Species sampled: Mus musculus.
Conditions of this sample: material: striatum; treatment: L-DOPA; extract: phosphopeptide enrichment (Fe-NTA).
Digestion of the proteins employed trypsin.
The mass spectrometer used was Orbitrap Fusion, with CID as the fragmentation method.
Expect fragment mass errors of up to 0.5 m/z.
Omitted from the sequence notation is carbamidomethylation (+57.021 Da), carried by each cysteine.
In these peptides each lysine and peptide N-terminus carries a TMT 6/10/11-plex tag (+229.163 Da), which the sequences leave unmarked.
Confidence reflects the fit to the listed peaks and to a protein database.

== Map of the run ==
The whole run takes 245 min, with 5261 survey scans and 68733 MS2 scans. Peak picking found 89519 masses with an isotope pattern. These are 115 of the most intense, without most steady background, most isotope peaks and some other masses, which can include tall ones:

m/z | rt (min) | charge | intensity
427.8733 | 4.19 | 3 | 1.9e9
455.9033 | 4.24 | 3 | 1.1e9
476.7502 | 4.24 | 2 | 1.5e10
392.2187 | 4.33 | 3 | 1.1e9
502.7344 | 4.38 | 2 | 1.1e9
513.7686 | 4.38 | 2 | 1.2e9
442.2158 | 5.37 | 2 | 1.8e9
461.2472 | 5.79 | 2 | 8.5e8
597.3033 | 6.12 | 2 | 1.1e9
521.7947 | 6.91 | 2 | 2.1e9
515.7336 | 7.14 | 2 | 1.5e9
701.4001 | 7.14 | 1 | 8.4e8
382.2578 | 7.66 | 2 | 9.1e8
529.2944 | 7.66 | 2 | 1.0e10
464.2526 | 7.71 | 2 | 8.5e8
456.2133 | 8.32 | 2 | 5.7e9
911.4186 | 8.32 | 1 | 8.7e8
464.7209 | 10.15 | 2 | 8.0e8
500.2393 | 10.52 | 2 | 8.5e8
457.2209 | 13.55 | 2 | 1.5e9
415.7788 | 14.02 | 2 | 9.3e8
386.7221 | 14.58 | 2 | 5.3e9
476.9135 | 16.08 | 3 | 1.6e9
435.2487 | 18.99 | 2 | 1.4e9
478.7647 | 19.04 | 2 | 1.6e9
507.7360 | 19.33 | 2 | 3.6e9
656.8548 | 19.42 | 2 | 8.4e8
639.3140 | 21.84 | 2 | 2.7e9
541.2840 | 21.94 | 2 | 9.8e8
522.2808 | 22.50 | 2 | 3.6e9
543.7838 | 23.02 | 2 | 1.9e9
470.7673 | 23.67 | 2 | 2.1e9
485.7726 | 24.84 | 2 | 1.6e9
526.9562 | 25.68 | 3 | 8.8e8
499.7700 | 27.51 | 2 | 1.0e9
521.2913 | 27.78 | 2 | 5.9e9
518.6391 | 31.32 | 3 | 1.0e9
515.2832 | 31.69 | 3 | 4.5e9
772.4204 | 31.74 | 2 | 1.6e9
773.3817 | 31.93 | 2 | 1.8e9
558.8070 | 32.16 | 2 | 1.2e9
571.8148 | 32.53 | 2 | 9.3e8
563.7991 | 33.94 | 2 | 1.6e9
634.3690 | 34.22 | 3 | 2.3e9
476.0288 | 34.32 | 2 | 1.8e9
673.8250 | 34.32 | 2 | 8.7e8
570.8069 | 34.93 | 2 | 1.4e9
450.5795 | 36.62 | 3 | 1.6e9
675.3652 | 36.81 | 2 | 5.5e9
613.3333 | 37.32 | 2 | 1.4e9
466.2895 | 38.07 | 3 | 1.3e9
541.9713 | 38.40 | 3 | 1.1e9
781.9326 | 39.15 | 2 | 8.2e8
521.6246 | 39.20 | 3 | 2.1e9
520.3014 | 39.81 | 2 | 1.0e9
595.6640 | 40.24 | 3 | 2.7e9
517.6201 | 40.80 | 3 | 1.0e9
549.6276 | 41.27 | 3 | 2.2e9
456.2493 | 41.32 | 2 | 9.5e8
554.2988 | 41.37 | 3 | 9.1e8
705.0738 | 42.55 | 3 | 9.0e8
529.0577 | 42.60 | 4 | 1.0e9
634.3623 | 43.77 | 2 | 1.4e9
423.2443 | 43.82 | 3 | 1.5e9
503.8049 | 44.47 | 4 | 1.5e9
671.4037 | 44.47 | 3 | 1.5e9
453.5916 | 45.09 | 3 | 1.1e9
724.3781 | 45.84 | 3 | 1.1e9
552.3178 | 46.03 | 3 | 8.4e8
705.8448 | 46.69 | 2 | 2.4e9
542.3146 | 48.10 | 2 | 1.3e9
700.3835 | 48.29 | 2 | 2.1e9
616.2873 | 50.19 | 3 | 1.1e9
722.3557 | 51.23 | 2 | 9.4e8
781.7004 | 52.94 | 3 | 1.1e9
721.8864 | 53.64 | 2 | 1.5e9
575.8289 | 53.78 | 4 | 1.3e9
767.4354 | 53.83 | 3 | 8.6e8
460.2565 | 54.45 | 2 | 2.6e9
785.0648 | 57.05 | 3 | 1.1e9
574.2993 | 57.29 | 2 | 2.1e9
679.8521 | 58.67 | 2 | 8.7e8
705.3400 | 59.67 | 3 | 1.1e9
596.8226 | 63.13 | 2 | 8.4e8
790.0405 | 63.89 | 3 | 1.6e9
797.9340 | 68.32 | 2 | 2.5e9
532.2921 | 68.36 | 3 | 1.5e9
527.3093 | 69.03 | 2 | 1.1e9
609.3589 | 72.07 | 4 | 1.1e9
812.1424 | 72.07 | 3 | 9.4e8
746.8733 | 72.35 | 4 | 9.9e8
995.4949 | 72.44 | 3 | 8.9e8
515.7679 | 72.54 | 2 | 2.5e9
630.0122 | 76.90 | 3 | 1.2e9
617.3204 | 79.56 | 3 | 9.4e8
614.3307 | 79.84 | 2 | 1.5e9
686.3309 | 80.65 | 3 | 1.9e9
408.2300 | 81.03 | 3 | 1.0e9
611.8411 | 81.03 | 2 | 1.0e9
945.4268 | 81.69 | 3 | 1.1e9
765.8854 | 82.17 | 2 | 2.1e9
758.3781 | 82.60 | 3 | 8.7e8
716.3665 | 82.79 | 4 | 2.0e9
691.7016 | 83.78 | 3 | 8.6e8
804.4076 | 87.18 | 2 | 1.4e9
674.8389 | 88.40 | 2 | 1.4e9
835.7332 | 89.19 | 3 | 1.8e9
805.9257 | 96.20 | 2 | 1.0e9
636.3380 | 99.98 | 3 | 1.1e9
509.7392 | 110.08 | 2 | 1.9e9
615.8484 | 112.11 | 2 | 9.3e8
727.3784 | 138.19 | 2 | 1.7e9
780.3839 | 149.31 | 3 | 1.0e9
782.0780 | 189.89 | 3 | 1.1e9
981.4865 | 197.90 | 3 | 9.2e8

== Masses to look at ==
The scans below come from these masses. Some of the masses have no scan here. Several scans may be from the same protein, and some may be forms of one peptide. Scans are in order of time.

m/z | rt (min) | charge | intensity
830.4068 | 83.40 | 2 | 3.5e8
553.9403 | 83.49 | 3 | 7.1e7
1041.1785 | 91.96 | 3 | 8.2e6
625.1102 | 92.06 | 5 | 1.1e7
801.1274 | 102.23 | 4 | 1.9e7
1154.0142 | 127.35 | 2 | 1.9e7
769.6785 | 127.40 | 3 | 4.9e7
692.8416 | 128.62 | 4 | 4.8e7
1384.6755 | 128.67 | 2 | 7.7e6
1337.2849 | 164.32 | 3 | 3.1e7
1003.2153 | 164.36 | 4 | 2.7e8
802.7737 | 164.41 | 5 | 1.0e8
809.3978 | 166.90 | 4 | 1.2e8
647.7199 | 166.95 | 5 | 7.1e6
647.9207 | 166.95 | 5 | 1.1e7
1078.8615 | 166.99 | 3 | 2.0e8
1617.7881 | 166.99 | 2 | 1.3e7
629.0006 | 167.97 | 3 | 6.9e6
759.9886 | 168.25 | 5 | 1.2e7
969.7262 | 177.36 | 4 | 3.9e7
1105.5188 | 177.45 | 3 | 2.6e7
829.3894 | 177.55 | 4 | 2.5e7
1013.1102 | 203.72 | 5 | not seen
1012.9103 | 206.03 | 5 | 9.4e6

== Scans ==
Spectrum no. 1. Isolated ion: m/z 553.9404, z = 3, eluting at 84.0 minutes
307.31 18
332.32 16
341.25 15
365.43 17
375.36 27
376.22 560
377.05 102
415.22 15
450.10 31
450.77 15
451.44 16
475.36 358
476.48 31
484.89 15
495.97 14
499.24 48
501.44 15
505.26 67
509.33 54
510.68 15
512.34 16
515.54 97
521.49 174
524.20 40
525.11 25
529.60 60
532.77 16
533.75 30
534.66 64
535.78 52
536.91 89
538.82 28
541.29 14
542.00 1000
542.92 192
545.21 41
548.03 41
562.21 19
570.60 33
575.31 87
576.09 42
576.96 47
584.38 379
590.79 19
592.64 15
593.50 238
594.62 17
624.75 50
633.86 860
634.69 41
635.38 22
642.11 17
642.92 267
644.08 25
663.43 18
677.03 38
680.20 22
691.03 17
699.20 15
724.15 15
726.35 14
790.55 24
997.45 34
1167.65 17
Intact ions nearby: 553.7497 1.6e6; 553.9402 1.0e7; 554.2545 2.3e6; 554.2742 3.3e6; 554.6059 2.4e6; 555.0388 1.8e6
Ions assigned: b(9)-H2O 2+ (633.86), y(1) (376.22), b(8)-H2O 2+ (584.38), y(2) (475.36), b(9) 2+ (642.92), b(8) 2+ (593.50), precursor-H3PO4 3+ (521.49), y(1) isotope (377.05), b(6) 2+ (499.24), precursor-H2O 3+ (548.03), b(6) (997.45), b(6)-H3PO4 2+ (450.10), y(2) isotope (476.48), b(7)-H2O 2+ (533.75)
Peptide call: CLS[Phospho]PDDSTVK (almost certain)
Protein: Microtubule-associated protein 1A (Map1a, Q9QYR6)

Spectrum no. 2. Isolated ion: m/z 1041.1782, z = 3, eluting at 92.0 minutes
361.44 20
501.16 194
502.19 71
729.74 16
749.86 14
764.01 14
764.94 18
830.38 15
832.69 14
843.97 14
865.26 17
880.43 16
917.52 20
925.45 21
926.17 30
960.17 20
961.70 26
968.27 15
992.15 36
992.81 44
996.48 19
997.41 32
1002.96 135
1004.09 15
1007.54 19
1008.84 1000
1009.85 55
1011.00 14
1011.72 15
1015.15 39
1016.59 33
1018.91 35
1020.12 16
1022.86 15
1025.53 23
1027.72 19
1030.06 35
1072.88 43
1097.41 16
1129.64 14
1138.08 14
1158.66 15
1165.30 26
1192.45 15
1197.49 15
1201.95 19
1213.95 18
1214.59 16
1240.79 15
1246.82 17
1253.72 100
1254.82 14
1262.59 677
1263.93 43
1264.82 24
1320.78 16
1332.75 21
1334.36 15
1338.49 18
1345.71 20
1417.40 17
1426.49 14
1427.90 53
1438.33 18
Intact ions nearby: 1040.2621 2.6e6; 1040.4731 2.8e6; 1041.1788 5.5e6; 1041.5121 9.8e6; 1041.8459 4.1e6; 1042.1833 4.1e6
Ions assigned: precursor-H3PO4 3+ (1008.84), y(22) 2+ (1262.59), b(3)-H3PO4 (501.16), b(3)-H3PO4 isotope (502.19), b(18)-H2O 2+ (1030.06), b(8)-H2O (1016.59), y(20) 2+ (1165.30), b(1) (361.44), y(23) 2+ (1345.71)
Peptide call: MAS[Phospho]PPPSGPPSAAHTPFHQSPVEEK (highly likely)
Protein: Microtubule-associated protein 1A (Map1a, Q9QYR6)

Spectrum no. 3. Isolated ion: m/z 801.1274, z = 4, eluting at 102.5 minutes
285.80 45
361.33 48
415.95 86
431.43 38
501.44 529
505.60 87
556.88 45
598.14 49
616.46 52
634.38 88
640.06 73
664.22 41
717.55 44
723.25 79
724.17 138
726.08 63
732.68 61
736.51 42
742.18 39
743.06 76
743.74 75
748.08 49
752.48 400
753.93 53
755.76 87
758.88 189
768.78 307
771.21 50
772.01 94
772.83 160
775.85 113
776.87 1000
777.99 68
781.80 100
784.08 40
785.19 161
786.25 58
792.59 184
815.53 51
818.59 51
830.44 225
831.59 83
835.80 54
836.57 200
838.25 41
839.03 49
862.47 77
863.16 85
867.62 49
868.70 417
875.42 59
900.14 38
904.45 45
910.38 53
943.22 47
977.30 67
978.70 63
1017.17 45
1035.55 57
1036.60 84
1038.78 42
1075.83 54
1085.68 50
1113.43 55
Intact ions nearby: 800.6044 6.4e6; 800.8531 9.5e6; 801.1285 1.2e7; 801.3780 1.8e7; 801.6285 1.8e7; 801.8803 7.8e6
Ions assigned: precursor-H3PO4 4+ (776.87), b(3)-H3PO4 (501.44), y(22) 3+ (868.70), y(5) (830.44), b(20)-H3PO4 3+ (758.88), b(6)-H3PO4 (792.59), y(3) (634.38), y(2) (505.60), y(11)-H3PO4 2+ (755.76), y(5) 2+ (415.95), y(5) isotope (831.59), b(7) (977.30), y(17)-H3PO4 2+ (1035.55), y(3)-H2O (616.46), b(1) (361.33)
Peptide call: MAS[Phospho]PPPSGPPSAAHTPFHQS[Phospho]PVEEK (more likely than not); else MASPPPSGPPSAAHT[Phospho]PFHQS[Phospho]PVEEK (less likely); else MAS[Phospho]PPPSGPPSAAHT[Phospho]PFHQSPVEEK (less likely)
The peaks do not settle the modification site.
Protein: Microtubule-associated protein 1A (Map1a, Q9QYR6)

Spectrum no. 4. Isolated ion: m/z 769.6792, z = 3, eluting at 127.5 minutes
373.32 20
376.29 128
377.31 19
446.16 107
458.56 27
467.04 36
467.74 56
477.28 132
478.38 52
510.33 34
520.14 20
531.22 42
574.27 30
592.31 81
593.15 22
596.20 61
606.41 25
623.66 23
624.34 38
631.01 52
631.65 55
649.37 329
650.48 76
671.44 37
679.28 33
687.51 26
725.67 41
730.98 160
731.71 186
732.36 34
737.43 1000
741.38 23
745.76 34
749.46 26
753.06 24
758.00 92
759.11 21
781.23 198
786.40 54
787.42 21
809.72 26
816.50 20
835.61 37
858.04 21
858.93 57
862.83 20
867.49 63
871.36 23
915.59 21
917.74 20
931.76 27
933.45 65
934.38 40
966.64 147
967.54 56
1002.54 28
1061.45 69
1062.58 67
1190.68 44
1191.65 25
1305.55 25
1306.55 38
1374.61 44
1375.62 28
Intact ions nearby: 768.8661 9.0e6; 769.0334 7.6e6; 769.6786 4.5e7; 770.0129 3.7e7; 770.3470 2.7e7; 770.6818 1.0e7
Ions assigned: precursor-H3PO4 3+ (737.43), y(4) (649.37), b(11)-H3PO4 2+ (781.23), b(14) 2+ (966.64), y(2) (477.28), y(1) (376.29), b(2) (446.16), y(3) (592.31), y(4) isotope (650.48), b(7) (1061.45), b(6) (933.45), b(5) (786.40), y(2) isotope (478.38), b(8) (1190.68), b(7) 2+ (531.22), b(6) isotope (934.38), b(4) (671.44), y(7)-H3PO4 2+ (510.33), y(6) (1002.54), b(8) isotope (1191.65), b(9) (1305.55), y(8) 2+ (623.66), y(3) isotope (593.15), b(5) isotope (787.42), y(1) isotope (377.31)
Peptide call: SEPQDFQEDS[Phospho]WGDTK (almost certain)
Protein: Microtubule-associated protein 1A (Map1a, Q9QYR6)

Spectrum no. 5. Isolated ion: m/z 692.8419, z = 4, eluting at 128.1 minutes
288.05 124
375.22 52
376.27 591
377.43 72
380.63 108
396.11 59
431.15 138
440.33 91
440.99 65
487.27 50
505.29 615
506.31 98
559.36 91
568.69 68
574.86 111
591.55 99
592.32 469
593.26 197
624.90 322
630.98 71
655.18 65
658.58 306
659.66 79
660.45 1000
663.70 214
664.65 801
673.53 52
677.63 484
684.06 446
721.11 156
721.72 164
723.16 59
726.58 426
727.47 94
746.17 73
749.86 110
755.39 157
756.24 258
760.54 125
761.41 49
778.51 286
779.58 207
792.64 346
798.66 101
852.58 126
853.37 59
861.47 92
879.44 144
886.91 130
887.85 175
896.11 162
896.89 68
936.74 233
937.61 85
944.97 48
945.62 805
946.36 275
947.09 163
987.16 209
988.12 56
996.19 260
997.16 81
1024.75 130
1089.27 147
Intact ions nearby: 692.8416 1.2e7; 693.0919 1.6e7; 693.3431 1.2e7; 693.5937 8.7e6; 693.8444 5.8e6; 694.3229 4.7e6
Ions assigned: b(12) 2+ (945.62), y(10) 2+ (664.65), y(2) (505.29), y(1) (376.27), y(3) (592.32), y(5) (778.51), b(13) 2+ (996.19), b(13)-H2O 2+ (987.16), y(3) isotope (593.26), b(13)-H3PO4 2+ (947.09), b(11) 2+ (896.11), b(15) 2+ (1089.27), y(6) (879.44), b(11)-H2O 2+ (886.91), b(14) 2+ (1024.75), b(10) 2+ (852.58), y(2) isotope (506.31), y(6)-H2O (861.47), y(6) 2+ (440.33), y(1) isotope (377.43), y(2)-H2O (487.27)
Peptide call: GFKS[Phospho]PPCEDFSVTGESEK (highly likely); else GFKSPPCEDFS[Phospho]VTGESEK (less likely)
The peaks do not settle the modification site.
Protein: Microtubule-associated protein 1A (Map1a, Q9QYR6)

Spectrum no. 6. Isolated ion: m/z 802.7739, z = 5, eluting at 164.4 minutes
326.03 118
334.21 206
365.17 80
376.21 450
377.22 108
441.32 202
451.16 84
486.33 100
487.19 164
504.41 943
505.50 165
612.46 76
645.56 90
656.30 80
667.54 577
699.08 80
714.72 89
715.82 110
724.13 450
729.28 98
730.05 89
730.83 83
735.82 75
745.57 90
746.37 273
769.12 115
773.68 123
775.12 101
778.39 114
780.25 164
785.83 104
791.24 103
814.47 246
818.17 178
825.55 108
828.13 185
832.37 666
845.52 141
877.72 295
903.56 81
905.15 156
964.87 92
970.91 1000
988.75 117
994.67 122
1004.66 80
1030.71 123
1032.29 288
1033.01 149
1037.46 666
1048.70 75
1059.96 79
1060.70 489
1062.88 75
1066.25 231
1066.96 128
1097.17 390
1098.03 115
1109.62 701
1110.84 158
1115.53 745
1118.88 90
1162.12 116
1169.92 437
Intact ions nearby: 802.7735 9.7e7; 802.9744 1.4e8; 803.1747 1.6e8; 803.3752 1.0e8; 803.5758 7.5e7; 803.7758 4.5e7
Ions assigned: y(2) (504.41), b(24) 3+ (1115.53), b(22) 3+ (1037.46), y(3) (667.54), y(1) (376.21), b(25) 3+ (1169.92), b(16) 2+ (1097.17), y(4) (814.47), y(3) 2+ (334.21), y(2) isotope (505.50), y(6) (1030.71), y(1) isotope (377.22), y(2)-H2O (486.33), b(13) 2+ (903.56), b(22)-H3PO4 3+ (1004.66), y(14) 3+ (735.82)
Peptide call: AELEEMEEVHPS[Phospho]DEEEEETKAESFYQK (highly likely)
Protein: Microtubule-associated protein 1A (Map1a, Q9QYR6)

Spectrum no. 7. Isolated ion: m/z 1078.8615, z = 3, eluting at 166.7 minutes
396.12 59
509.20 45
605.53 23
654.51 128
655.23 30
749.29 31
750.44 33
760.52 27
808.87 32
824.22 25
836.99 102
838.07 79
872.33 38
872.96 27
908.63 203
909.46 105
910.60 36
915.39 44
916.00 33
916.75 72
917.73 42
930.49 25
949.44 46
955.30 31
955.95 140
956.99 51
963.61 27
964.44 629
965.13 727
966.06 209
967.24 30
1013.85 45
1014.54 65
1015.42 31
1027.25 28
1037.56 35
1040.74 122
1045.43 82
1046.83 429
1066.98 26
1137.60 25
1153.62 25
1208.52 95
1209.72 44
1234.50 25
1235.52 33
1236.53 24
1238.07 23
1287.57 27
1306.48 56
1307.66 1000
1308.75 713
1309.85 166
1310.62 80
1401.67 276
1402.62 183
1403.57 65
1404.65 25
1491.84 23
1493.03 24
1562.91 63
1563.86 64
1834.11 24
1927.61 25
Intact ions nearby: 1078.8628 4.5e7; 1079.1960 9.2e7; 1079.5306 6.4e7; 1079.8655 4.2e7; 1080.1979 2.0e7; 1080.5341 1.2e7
Ions assigned: b(10) (1307.66), b(10) isotope (1308.75), y(16) 2+ (964.44), y(10) (1401.67), b(16)-H2O 2+ (908.63), y(10) isotope (1402.62), y(16)-NH3 2+ or y(16)-H2O 2+ (955.95), b(10) 2+ (654.51), b(18)-H2O 2+ (1040.74), y(13) 2+ (836.99), b(9) (1208.52), b(8) (1045.43), b(13) isotope (1563.86), b(13) (1562.91), y(6) (949.44), y(17) 2+ (1013.85), y(16)-H3PO4 2+ (915.39), y(14) 2+ (872.33), y(4) (749.29), b(5) (760.52), y(8) (1137.60), b(7) (930.49), b(12) isotope (1493.03), b(16) (1834.11), y(21) 2+ (1238.07), b(12) (1491.84)
Peptide call: TEATQGLDYVPSAGTIS[Phospho]PTSSLEEDK (highly likely)
Protein: Microtubule-associated protein 1A (Map1a, Q9QYR6)

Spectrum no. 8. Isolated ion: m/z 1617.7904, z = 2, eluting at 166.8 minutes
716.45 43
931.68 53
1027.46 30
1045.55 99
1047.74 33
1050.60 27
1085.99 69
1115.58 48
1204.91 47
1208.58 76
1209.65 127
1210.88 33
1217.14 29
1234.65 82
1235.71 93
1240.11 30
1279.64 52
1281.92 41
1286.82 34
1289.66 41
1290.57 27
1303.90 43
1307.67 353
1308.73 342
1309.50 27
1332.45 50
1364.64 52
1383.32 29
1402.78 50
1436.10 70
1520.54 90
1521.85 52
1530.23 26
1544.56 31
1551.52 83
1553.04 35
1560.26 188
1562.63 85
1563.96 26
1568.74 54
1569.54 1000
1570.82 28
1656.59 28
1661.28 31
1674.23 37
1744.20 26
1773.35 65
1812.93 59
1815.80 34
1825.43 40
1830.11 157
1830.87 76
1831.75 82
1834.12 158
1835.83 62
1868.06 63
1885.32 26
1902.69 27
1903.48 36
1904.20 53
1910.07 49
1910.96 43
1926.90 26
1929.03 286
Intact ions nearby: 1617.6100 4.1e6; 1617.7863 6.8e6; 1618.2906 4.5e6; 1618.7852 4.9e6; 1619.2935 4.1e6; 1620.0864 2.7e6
The same neutral mass as scan 7, at another charge and at about the same time. Recurring here: that scan's b(8), b(9), b(10), b(13) and b(16).
Ions assigned: b(10) (1307.67), b(10) isotope (1308.73), y(17)-H3PO4 (1929.03), b(16) (1834.12), y(16)-H3PO4 (1830.11), y(20) 2+ (1209.65), b(8) (1045.55), b(13) (1562.63), y(9) (1234.65), b(9) (1208.58), y(15)-H2O (1812.93), a(10) (1279.64), b(10)-H2O (1289.66), b(8)-H2O (1027.46)
Peptide call: TEATQGLDYVPSAGTIS[Phospho]PTSSLEEDK (more likely than not); else TEATQGLDYVPSAGTISPTSS[Phospho]LEEDK (less likely)
The peaks do not settle the modification site.
Protein: Microtubule-associated protein 1A (Map1a, Q9QYR6)

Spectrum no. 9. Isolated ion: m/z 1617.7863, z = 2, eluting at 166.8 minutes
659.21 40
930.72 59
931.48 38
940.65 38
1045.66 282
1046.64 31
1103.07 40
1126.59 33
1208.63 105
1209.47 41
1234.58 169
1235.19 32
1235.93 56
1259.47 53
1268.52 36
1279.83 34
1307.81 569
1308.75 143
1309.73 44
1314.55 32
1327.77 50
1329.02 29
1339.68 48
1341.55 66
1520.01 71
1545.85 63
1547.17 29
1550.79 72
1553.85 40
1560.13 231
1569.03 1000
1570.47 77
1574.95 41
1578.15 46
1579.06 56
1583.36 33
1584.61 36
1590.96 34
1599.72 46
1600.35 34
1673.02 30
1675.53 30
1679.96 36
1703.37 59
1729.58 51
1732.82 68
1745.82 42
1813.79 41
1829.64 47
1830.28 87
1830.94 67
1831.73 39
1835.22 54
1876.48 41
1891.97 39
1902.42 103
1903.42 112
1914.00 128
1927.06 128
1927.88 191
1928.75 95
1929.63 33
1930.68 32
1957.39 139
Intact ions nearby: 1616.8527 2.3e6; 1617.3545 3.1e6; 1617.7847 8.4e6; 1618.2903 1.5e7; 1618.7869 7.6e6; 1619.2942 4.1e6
The same neutral mass as scan 7, at another charge and at about the same time. The peaks in common include scan 7's b(7), b(8), b(9) and b(10).
Ions assigned: precursor-H3PO4 2+ (1569.03), b(10) (1307.81), b(8) (1045.66), y(16) (1927.88), y(9) (1234.58), b(10) isotope (1308.75), b(9) (1208.63), y(16) isotope (1928.75), y(15)-H3PO4 (1732.82), y(15) (1830.94), b(13)-NH3 (1545.85), b(7) (930.72), y(13)-H3PO4 (1574.95), b(9) isotope (1209.47), a(10) (1279.83), y(13) (1673.02)
Peptide call: TEATQGLDYVPSAGTIS[Phospho]PTSSLEEDK (about even); else TEATQGLDYVPSAGT[Phospho]ISPTSSLEEDK (less likely); else TEATQGLDYVPSAGTISPTSS[Phospho]LEEDK (less likely); else TEATQGLDYVPS[Phospho]AGTISPTSSLEEDK (less likely)
The peaks do not settle the modification site.
Protein: Microtubule-associated protein 1A (Map1a, Q9QYR6)

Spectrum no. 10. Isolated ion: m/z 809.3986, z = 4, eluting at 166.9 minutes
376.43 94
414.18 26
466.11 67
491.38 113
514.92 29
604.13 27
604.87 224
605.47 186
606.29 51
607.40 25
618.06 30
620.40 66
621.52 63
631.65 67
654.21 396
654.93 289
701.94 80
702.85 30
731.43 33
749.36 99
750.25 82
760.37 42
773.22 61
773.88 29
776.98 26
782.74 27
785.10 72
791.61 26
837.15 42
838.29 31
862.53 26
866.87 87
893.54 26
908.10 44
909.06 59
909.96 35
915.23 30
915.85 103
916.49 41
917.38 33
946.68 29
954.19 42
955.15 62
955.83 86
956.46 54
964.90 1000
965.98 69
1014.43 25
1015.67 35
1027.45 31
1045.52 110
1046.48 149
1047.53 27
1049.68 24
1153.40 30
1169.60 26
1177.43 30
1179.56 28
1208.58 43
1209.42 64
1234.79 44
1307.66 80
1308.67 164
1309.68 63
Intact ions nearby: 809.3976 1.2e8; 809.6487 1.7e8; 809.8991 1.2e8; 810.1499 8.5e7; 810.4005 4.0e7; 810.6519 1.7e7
Same neutral mass as scan 7, at another charge and at about the same time. Recurring here: scan 7's b(5), b(8), b(9), b(10), b(10) 2+, y(4), y(13) 2+ and y(16) 2+.
Ions assigned: y(16) 2+ (964.90), b(10) 2+ (654.21), b(9) 2+ (604.87), y(18)-H3PO4 2+ (1046.48), y(2) (491.38), b(8) (1045.52), y(15) 2+ or y(16)-H3PO4 2+ (915.85), y(4) (749.36), y(1) (376.43), y(15)-H3PO4 2+ (866.87), b(10) (1307.66), y(3) (620.40), b(9) (1208.58), y(13) 2+ (837.15), b(5) (760.37), y(4)-H2O (731.43), y(5) (862.53)
Peptide call: TEATQGLDYVPSAGTIS[Phospho]PTSSLEEDK (more likely than not); else TEATQGLDYVPSAGT[Phospho]ISPTSSLEEDK (less likely); else TEATQGLDYVPS[Phospho]AGTISPTSSLEEDK (less likely)
The peaks do not settle the modification site.
Protein: Microtubule-associated protein 1A (Map1a, Q9QYR6)

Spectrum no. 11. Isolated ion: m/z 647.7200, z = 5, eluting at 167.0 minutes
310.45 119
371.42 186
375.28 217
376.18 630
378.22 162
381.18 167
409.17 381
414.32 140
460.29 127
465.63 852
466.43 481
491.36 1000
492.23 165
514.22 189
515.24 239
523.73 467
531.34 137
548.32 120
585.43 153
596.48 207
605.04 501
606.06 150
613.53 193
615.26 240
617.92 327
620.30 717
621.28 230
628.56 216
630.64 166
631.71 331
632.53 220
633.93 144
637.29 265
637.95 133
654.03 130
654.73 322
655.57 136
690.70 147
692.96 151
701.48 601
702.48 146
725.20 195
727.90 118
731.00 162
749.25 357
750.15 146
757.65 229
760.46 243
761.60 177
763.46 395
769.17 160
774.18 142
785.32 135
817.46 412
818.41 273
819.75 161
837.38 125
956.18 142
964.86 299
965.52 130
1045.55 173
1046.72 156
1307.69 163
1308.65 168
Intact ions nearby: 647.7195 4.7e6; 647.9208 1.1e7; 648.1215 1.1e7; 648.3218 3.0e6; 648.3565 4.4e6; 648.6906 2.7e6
The same neutral mass as scan 7, at another charge and at about the same time. Recurring here: scan 7's b(5), b(8), b(10), y(4) and y(13) 2+.
Ions assigned: y(2) (491.36), y(3) (620.30), y(1) (376.18), y(10) 2+ (701.48), b(9) 2+ (605.04), b(6) (817.46), y(4) (749.25), y(9) 2+ (617.92), y(16) 2+ or y(17)-H3PO4 2+ (964.86), b(6) isotope (818.41), b(5) (760.46), y(3) isotope (621.28), y(4) 2+ (375.28), precursor-H3PO4 5+ (628.56), b(8) (1045.55), y(2) isotope (492.23), b(10) (1307.69), y(4) isotope (750.15), b(3) (531.34), b(2) (460.29), y(13) 2+ (837.38)
Peptide call: TEATQGLDYVPSAGTIS[Phospho]PTSSLEEDK (about even); else TEATQGLDYVPSAGTISPTSS[Phospho]LEEDK (less likely); else TEATQGLDYVPSAGTISPTS[Phospho]SLEEDK (less likely); else TEATQGLDYVPS[Phospho]AGTISPTSSLEEDK (less likely)
The peaks do not settle the modification site.
Protein: Microtubule-associated protein 1A (Map1a, Q9QYR6)

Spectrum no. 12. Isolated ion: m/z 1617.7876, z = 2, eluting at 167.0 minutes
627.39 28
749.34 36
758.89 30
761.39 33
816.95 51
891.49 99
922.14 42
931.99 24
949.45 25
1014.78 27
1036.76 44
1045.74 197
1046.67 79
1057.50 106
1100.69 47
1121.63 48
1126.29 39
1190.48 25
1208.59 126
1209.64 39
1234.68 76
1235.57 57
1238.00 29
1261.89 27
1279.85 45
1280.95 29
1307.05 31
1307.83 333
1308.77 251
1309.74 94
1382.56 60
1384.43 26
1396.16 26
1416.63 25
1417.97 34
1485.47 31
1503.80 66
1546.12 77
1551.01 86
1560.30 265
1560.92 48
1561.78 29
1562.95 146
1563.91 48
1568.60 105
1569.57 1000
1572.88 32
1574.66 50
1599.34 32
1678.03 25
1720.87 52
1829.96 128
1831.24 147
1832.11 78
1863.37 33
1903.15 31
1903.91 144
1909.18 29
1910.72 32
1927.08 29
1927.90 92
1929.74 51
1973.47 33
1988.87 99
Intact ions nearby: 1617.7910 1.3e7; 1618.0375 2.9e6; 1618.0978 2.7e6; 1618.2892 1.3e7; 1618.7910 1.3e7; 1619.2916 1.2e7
The same neutral mass as scan 7, in a different charge state and at about the same time. Shared peaks include that scan's b(8), b(9), b(10), b(13), y(4) and y(6).
Ions assigned: b(10) (1307.83), b(10) isotope (1308.77), b(8) (1045.74), y(15) (1831.24), b(13) (1562.95), y(16)-H3PO4 (1829.96), b(9) (1208.59), y(16) (1927.90), y(15) isotope (1832.11), y(9) (1234.68), y(9) isotope (1235.57), b(15) (1720.87), b(13) isotope (1563.91), a(10) (1279.85), y(7) (1036.76), y(4) (749.34), b(17)-H3PO4 (1903.15), y(6) (949.45)
Peptide call: TEATQGLDYVPSAGTIS[Phospho]PTSSLEEDK (highly likely)
Protein: Microtubule-associated protein 1A (Map1a, Q9QYR6)

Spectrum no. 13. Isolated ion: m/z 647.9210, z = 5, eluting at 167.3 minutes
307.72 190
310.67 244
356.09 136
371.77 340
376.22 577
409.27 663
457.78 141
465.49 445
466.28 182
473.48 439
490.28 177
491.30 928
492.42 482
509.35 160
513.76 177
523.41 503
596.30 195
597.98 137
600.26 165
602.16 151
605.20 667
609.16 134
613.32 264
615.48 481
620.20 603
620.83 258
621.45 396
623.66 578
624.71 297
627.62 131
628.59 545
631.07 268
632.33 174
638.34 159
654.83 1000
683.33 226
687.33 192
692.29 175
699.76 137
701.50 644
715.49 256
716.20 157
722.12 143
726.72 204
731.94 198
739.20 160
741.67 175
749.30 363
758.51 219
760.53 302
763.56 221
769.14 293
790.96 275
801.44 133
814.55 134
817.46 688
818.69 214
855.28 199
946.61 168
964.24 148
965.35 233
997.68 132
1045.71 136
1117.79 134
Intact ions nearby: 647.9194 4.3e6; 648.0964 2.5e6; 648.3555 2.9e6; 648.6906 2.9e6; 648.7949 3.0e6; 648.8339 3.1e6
Ions assigned: y(2) (491.30), b(6) (817.46), y(10) 2+ (701.50), y(3) (620.20), y(1) (376.22), precursor-H3PO4 5+ (628.59), y(4) (749.30), b(5) (760.53), b(4) (632.33), b(8) (1045.71)
Peptide call: TEATQGLDYVPSAGTIS[Phospho]PTSSLEEDK picked at isotope +1 (less likely); else TEATQGLDYVPSAGTISPTSS[Phospho]LEEDK picked at isotope +1 (less likely); else TEATQGLDYVPSAGTISPTS[Phospho]SLEEDK picked at isotope +1 (less likely); else TEATQGLDYVPS[Phospho]AGTISPTSSLEEDK picked at isotope +1 (less likely)
The peaks do not settle the modification site.
Protein: Microtubule-associated protein 1A (Map1a, Q9QYR6), if the peptide is right

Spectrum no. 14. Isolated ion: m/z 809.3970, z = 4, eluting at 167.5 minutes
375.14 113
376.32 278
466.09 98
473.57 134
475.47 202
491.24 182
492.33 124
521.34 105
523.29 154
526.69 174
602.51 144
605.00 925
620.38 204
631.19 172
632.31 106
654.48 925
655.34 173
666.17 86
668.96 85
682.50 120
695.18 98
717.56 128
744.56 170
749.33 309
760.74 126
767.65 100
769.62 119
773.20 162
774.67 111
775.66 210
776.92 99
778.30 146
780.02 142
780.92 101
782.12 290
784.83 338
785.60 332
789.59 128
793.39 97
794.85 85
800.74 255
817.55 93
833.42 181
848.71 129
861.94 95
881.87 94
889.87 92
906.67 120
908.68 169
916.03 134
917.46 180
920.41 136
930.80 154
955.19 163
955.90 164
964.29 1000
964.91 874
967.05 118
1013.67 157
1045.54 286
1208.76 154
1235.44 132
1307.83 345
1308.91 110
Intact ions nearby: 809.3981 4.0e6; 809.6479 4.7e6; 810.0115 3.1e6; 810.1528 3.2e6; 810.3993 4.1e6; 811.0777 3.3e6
Same neutral mass as scan 12, at another charge and at about the same time. Recurring here: scan 12's b(8), b(9) and y(4).
Ions assigned: y(16) 2+ (964.29), b(9) 2+ (605.00), b(10) 2+ (654.48), b(10) or b(23) 2+ (1307.83), precursor-H3PO4 4+ (784.83), y(4) (749.33), b(13) 2+ (782.12), b(8) (1045.54), y(1) (376.32), y(3) (620.38), y(6) 2+ (475.47), y(2) (491.24), b(16) 2+ (917.46), b(16)-H2O 2+ (908.68), b(9) (1208.76), y(15) 2+ (916.03), b(6) (817.55)
Peptide call: TEATQGLDYVPSAGTIS[Phospho]PTSSLEEDK (more likely than not); else TEATQGLDYVPSAGTISPTSS[Phospho]LEEDK (less likely); else TEATQGLDYVPSAGTISPTS[Phospho]SLEEDK (less likely); else TEATQGLDYVPSAGTISPT[Phospho]SSLEEDK (less likely)
The peaks do not settle the modification site.
Protein: Microtubule-associated protein 1A (Map1a, Q9QYR6)

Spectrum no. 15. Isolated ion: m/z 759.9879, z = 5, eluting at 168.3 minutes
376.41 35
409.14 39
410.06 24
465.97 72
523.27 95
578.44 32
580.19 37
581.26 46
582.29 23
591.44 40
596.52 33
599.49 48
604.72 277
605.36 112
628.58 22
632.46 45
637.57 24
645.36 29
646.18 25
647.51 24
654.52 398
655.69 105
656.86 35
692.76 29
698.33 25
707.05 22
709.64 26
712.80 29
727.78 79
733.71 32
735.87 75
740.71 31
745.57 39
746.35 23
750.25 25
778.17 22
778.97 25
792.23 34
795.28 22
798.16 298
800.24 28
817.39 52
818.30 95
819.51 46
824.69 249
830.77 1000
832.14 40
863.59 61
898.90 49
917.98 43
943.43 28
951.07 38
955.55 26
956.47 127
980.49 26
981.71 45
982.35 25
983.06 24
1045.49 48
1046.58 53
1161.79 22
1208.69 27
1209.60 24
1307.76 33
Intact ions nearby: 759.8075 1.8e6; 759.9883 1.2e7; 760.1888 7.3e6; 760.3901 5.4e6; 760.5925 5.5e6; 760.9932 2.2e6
Relative to scan 7, this peptide measures about 561.34 Da heavier. The peaks in common include that scan's b(8), b(9), b(10) and b(10) 2+.
Ions assigned: y(19) 3+ (830.77), b(10) 2+ (654.52), y(18) 3+ (798.16), b(9) 2+ (604.72), y(22) 3+ (956.47), y(2) (523.27), b(6) (817.39), b(8) (1045.49), y(3) (580.19), b(10) (1307.76), b(9) (1208.69), b(9) isotope (1209.60)
Peptide call: TEATQGLDYVPSAGTIS[Phospho]PTSSLEEDKGFK (more likely than not); else TEATQGLDYVPSAGTISPTS[Phospho]SLEEDKGFK (less likely); else TEATQGLDYVPSAGTISPTSS[Phospho]LEEDKGFK (less likely); else TEATQGLDYVPSAGT[Phospho]ISPTSSLEEDKGFK (less likely)
The peaks do not settle the modification site.
Protein: Microtubule-associated protein 1A (Map1a, Q9QYR6)

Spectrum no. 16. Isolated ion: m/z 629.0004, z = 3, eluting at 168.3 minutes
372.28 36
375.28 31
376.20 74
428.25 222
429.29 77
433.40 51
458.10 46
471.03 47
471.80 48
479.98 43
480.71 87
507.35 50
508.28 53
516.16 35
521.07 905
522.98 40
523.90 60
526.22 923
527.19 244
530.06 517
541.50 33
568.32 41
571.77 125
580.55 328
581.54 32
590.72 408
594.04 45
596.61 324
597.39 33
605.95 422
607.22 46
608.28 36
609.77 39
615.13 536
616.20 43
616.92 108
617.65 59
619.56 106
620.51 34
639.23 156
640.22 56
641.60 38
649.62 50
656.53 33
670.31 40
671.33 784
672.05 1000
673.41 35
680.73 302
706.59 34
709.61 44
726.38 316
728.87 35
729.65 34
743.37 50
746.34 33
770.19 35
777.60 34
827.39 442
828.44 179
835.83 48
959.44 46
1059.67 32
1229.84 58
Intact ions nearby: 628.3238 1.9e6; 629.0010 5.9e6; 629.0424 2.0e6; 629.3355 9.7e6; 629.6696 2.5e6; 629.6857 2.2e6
Ions assigned: y(4) (526.22), b(8)-H2O 2+ (521.07), b(11)-H2O 2+ (671.33), b(10)-H2O 2+ (615.13), b(8) 2+ (530.06), y(7) (827.39), b(9) 2+ (580.55), precursor-H3PO4 3+ (596.61), y(6) (726.38), b(11) 2+ (680.73), y(4) isotope (527.19), y(4)-H3PO4 (428.25), y(5) (639.23), y(10) 2+ (571.77), y(11)-H2O 2+ (619.56), b(7) 2+ (480.71), a(2) (376.20), y(5) isotope (640.22), y(4)-H2O (508.28), y(10)-H3PO4 2+ (522.98)
Peptide call: SSLLLDTVTSIPSS[Phospho]R (more likely than not); else SSLLLDTVTSIPS[Phospho]SR (less likely)
The peaks do not settle the modification site.
Protein: Microtubule-associated protein 1A (Map1a, Q9QYR6)

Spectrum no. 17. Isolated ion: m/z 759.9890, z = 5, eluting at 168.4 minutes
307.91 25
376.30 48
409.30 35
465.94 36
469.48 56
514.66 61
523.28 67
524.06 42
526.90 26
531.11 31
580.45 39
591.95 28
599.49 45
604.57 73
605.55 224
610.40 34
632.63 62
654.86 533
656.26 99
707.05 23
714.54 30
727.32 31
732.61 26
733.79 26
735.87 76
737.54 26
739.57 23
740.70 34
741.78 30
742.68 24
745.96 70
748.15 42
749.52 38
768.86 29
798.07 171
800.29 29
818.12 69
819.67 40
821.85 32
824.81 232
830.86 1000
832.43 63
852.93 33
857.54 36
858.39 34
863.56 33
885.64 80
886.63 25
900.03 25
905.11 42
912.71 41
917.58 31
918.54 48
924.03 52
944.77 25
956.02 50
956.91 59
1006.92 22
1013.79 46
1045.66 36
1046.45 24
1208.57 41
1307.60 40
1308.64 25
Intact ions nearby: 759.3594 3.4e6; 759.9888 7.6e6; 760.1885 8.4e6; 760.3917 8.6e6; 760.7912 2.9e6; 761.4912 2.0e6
Relative to scan 7, this peptide measures about 561.35 Da heavier. Recurring here: that scan's b(8), b(9) and b(10).
Ions assigned: y(19) 3+ or y(20)-H3PO4 3+ (830.86), y(19)-H2O 3+ or y(19)-NH3 3+ (824.81), y(19)-H3PO4 3+ or y(18) 3+ (798.07), y(7) 2+ (656.26), y(2) (523.28), y(1) (376.30), b(9) (1208.57), b(10) (1307.60), y(3) (580.45), b(8) (1045.66), b(10) isotope (1308.64)
Peptide call: TEATQGLDYVPSAGTIS[Phospho]PTSSLEEDKGFK (about even); else TEATQGLDYVPSAGTISPTS[Phospho]SLEEDKGFK (less likely); else TEATQGLDYVPSAGTISPTSS[Phospho]LEEDKGFK (less likely); else TEATQGLDYVPS[Phospho]AGTISPTSSLEEDKGFK (less likely)
The peaks do not settle the modification site.
Protein: Microtubule-associated protein 1A (Map1a, Q9QYR6)

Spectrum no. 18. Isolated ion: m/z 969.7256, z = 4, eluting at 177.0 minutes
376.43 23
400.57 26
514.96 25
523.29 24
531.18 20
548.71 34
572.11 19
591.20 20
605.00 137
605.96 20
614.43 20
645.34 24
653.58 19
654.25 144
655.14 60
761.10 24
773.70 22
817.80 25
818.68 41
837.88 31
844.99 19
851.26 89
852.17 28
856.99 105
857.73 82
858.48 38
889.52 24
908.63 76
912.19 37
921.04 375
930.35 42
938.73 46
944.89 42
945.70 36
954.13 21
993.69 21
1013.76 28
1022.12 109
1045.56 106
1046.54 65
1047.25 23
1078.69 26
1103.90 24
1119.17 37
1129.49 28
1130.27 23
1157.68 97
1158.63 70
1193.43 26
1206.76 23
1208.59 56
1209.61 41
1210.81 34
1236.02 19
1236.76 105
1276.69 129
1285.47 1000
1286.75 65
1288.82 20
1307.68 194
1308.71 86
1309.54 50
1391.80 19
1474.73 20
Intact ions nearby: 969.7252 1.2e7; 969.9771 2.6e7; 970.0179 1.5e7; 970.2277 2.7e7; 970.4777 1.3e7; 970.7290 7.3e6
Ions assigned: y(19) 2+ (1285.47), b(10) (1307.68), b(10) 2+ (654.25), b(9) 2+ (605.00), y(13) 2+ (1022.12), b(8) (1045.56), y(18) 2+ (1236.76), y(16) 2+ (1157.68), y(19)-H2O 3+ (851.26), b(10) isotope (1308.71), b(8) isotope (1046.54), b(9) (1208.59), b(9) isotope (1209.61), y(14) 2+ (1078.69), y(2) (523.29), y(12)-H3PO4 2+ (889.52), y(1) (376.43), b(12)-NH3 (1474.73), b(3) (531.18)
Peptide call: TEATQGLDYVPSAGTIS[Phospho]PTSS[Phospho]LEEDKGFK (less likely); else TEATQGLDYVPSAGTIS[Phospho]PTS[Phospho]SLEEDKGFK (less likely); else TEATQGLDYVPSAGTIS[Phospho]PT[Phospho]SSLEEDKGFK (less likely)
The peaks do not settle the modification site.
Protein: Microtubule-associated protein 1A (Map1a, Q9QYR6), if the peptide is right

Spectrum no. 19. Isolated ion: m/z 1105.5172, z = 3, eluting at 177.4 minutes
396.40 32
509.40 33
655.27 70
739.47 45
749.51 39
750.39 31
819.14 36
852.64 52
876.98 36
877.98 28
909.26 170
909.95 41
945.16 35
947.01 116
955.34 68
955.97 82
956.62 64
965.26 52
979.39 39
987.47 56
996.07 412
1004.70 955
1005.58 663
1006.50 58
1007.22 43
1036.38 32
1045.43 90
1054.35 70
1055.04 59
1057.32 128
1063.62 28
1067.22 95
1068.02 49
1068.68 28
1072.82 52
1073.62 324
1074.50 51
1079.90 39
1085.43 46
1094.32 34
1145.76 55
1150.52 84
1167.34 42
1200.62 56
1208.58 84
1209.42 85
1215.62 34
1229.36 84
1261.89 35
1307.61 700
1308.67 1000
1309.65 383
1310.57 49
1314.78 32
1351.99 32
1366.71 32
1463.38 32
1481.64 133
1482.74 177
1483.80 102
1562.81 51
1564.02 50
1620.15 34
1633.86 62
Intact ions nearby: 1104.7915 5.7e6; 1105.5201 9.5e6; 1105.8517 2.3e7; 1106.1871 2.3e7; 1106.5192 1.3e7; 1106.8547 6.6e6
Ions assigned: y(16) 2+ (1004.70), b(10) (1307.61), y(10) (1481.64), y(15)-H2O 2+ (947.01), b(8) (1045.43), y(21)-H3PO4 2+ (1229.36), b(9) (1208.58), y(15) 2+ (955.97), y(16)-H3PO4 2+ (955.34), b(13) (1562.81), y(13) 2+ (876.98)
Peptide call: TEATQGLDYVPSAGTIS[Phospho]PTSS[Phospho]LEEDK (about even); else TEATQGLDYVPSAGTIS[Phospho]PTS[Phospho]SLEEDK (less likely); else TEATQGLDYVPSAGTIS[Phospho]PT[Phospho]SSLEEDK (less likely)
The peaks do not settle the modification site.
Protein: Microtubule-associated protein 1A (Map1a, Q9QYR6), if the peptide is right

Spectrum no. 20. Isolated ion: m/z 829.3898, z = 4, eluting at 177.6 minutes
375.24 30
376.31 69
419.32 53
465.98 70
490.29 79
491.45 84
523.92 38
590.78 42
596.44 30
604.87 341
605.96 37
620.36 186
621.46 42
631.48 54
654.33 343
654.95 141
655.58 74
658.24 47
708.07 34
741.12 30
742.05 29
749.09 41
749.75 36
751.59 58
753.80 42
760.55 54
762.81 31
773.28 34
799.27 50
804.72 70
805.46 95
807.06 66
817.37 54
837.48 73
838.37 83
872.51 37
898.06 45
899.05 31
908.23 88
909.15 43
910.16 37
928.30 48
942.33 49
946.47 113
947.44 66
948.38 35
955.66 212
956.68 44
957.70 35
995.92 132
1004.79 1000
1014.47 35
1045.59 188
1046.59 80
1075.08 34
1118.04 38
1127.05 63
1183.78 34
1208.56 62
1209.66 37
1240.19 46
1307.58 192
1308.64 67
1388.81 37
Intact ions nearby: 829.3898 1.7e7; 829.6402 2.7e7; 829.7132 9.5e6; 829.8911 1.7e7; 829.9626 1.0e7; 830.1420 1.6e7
Ions assigned: y(16) 2+ (1004.79), b(10) 2+ (654.33), b(9) 2+ (604.87), y(16)-H3PO4 2+ (955.66), b(10) (1307.58), b(8) (1045.59), y(3) (620.36), y(16)-NH3 2+ or y(16)-H2O 2+ (995.92), y(2) (491.45), b(8) isotope (1046.59), y(1) (376.31), b(10) isotope (1308.64), b(9) (1208.56), b(6) (817.37), b(5) (760.55), y(3) isotope (621.46), y(11)-H3PO4 2+ (749.09), b(9) isotope (1209.66), y(4) 2+ (375.24)
Peptide call: TEATQGLDYVPSAGTIS[Phospho]PTS[Phospho]SLEEDK (less likely); else TEATQGLDYVPS[Phospho]AGTIS[Phospho]PTSSLEEDK (less likely); else TEATQGLDYVPSAGTIS[Phospho]PTSS[Phospho]LEEDK (less likely); else TEATQGLDYVPSAGTIS[Phospho]PT[Phospho]SSLEEDK (less likely)
The peaks do not settle the modification site.
Protein: Microtubule-associated protein 1A (Map1a, Q9QYR6), if the peptide is right

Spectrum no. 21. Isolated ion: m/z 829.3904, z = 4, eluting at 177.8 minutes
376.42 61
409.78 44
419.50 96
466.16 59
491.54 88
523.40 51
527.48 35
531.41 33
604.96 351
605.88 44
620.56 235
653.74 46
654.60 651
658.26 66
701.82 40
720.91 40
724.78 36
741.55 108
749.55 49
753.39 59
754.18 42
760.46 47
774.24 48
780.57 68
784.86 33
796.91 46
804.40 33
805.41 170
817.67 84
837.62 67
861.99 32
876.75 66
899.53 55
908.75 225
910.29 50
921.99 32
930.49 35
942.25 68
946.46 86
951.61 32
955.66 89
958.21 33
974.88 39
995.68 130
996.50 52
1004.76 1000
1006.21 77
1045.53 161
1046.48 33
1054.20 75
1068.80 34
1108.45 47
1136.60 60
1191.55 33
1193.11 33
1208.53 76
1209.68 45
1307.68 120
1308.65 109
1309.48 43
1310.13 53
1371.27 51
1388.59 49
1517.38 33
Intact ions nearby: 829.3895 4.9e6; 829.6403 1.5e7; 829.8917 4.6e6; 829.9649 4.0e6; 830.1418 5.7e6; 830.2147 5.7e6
Ions assigned: y(16) 2+ (1004.76), b(10) 2+ (654.60), b(9) 2+ (604.96), y(3) (620.56), b(16)-H2O 2+ (908.75), b(8) (1045.53), y(16)-H2O 2+ (995.68), b(10) (1307.68), b(10) isotope (1308.65), y(10) 2+ (741.55), y(16)-H3PO4 2+ (955.66), y(2) (491.54), b(6) (817.67), y(17) 2+ (1054.20), y(1) (376.42), y(4) (749.55), b(5) (760.46), b(7) (930.49), b(8) isotope (1046.48), y(19) 2+ (1193.11), b(3) (531.41)
Peptide call: TEATQGLDYVPSAGTIS[Phospho]PTSS[Phospho]LEEDK (less likely); else TEATQGLDYVPSAGTIS[Phospho]PTS[Phospho]SLEEDK (less likely); else TEATQGLDYVPSAGT[Phospho]IS[Phospho]PTSSLEEDK (less likely); else TEATQGLDYVPSAGTIS[Phospho]PT[Phospho]SSLEEDK (less likely)
The peaks do not settle the modification site.
Protein: Microtubule-associated protein 1A (Map1a, Q9QYR6), if the peptide is right

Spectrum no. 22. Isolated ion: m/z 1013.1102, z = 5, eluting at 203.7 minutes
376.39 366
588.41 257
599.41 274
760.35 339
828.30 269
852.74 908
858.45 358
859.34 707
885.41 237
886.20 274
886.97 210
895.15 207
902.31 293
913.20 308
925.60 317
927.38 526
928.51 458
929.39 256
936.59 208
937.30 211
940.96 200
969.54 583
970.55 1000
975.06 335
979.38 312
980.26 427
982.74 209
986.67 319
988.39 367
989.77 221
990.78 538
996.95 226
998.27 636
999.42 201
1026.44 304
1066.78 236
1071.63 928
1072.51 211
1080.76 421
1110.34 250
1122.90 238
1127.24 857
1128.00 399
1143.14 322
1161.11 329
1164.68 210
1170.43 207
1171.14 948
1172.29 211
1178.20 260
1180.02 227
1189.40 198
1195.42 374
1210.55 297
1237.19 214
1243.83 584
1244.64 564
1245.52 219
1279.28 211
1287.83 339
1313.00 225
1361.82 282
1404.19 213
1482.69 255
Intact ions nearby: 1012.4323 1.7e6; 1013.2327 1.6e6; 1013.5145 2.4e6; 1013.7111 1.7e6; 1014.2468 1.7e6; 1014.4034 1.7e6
Ions assigned: b(15) 2+ (1071.63), y(19) 2+ (1127.24), b(14) 2+ (998.27), b(18) 2+ or y(21) 2+ (1243.83), b(13) 2+ (969.54), y(6) (927.38), y(1) (376.39), y(5) (760.35), y(22) 2+ (1287.83), b(12) 2+ (913.20), y(7) (1026.44), b(3) (588.41), b(8) (1110.34), b(6) (885.41), b(17) 2+ (1180.02), b(21) 2+ (1404.19), y(20) 2+ (1170.43)
Peptide call: TQEPAEPQKDELLGFTDQSFSPEDAESLSVLSVVS[Phospho]PDTAK picked at isotope +2 (highly likely)
Protein: Microtubule-associated protein 1A (Map1a, Q9QYR6)

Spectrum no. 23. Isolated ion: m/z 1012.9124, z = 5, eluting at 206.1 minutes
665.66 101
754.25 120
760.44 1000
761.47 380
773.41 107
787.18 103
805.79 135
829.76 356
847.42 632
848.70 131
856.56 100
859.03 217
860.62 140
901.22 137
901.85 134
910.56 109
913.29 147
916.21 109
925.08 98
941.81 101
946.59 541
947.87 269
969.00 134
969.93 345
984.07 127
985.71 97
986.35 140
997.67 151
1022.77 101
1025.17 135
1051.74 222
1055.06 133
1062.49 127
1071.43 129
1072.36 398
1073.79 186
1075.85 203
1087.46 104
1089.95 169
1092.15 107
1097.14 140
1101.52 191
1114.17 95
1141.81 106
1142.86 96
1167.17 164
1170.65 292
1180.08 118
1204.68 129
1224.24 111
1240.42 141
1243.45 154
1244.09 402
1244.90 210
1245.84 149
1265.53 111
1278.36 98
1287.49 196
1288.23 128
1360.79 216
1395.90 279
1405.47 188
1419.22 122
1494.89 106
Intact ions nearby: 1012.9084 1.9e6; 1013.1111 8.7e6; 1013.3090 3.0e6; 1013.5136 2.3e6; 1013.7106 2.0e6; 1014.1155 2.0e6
Ions assigned: y(5) (760.44), y(6) (847.42), y(7) (946.59), y(21) 2+ (1244.09), y(5) isotope (761.47), b(13) 2+ (969.93), y(20) 2+ (1170.65), b(20) 2+ (1360.79), b(19) 2+ or y(22) 2+ (1287.49), b(12) 2+ (913.29), b(11) 2+ (856.56)
Peptide call: TQEPAEPQKDELLGFTDQSFS[Phospho]PEDAESLSVLSVVSPDTAK picked at isotope +1 (about even); else TQEPAEPQKDELLGFTDQSFSPEDAESLS[Phospho]VLSVVSPDTAK picked at isotope +1 (less likely); else TQEPAEPQKDELLGFTDQSFSPEDAES[Phospho]LSVLSVVSPDTAK picked at isotope +1 (less likely); else TQEPAEPQKDELLGFTDQS[Phospho]FSPEDAESLSVLSVVSPDTAK picked at isotope +1 (less likely)
The peaks do not settle the modification site.
Protein: Microtubule-associated protein 1A (Map1a, Q9QYR6), if the peptide is right

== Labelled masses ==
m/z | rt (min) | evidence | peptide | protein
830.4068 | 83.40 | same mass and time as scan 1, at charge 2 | CLS[Phospho]PDDSTVK | Map1a
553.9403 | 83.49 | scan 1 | CLS[Phospho]PDDSTVK | Map1a
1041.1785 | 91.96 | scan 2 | MAS[Phospho]PPPSGPPSAAHTPFHQSPVEEK | Map1a
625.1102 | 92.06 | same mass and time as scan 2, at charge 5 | MAS[Phospho]PPPSGPPSAAHTPFHQSPVEEK | Map1a
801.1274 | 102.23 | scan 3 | MAS[Phospho]PPPSGPPSAAHTPFHQS[Phospho]PVEEK (site uncertain) | Map1a
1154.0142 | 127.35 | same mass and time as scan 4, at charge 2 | SEPQDFQEDS[Phospho]WGDTK | Map1a
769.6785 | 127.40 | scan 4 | SEPQDFQEDS[Phospho]WGDTK | Map1a
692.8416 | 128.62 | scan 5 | GFKS[Phospho]PPCEDFSVTGESEK (site uncertain) | Map1a
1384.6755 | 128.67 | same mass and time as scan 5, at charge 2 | GFKS[Phospho]PPCEDFSVTGESEK (site uncertain) | Map1a
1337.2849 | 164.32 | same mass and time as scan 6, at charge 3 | AELEEMEEVHPS[Phospho]DEEEEETKAESFYQK | Map1a
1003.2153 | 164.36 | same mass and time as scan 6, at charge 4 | AELEEMEEVHPS[Phospho]DEEEEETKAESFYQK | Map1a
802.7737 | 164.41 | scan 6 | AELEEMEEVHPS[Phospho]DEEEEETKAESFYQK | Map1a
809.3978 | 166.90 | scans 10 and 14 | TEATQGLDYVPSAGTIS[Phospho]PTSSLEEDK (site uncertain) | Map1a
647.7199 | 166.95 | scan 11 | TEATQGLDYVPSAGTIS[Phospho]PTSSLEEDK (site uncertain) | Map1a
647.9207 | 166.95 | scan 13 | TEATQGLDYVPSAGTIS[Phospho]PTSSLEEDK picked at isotope +1 (only a guess) | Map1a, if the peptide is right
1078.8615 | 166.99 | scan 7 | TEATQGLDYVPSAGTIS[Phospho]PTSSLEEDK | Map1a
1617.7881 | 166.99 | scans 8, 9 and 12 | TEATQGLDYVPSAGTIS[Phospho]PTSSLEEDK | Map1a
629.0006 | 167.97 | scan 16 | SSLLLDTVTSIPSS[Phospho]R (site uncertain) | Map1a
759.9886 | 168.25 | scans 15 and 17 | TEATQGLDYVPSAGTIS[Phospho]PTSSLEEDKGFK (site uncertain) | Map1a
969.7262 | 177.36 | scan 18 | TEATQGLDYVPSAGTIS[Phospho]PTSS[Phospho]LEEDKGFK (only a guess) | Map1a, if the peptide is right
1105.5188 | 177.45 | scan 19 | TEATQGLDYVPSAGTIS[Phospho]PTSS[Phospho]LEEDK (only a guess) | Map1a, if the peptide is right
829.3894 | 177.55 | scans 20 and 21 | TEATQGLDYVPSAGTIS[Phospho]PTSS[Phospho]LEEDK (only a guess) | Map1a, if the peptide is right
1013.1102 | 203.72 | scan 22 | TQEPAEPQKDELLGFTDQSFSPEDAESLSVLSVVS[Phospho]PDTAK picked at isotope +2 | Map1a
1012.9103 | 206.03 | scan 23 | TQEPAEPQKDELLGFTDQSFS[Phospho]PEDAESLSVLSVVSPDTAK picked at isotope +1 (uncertain) | Map1a, if the peptide is right

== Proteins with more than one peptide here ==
- Scans 1, 2, 3, 4, 5, 6, 7, 8, 9, 10, 11, 12, 14, 15, 16, 17 and 22: 9 peptides of Microtubule-associated protein 1A (Map1a, Q9QYR6). These scans cover residues 656-682, 864-922, 979-1028 and 1113-1152 of its 2776 residues. Scans 13, 18, 19, 20, 21 and 23 may belong here too.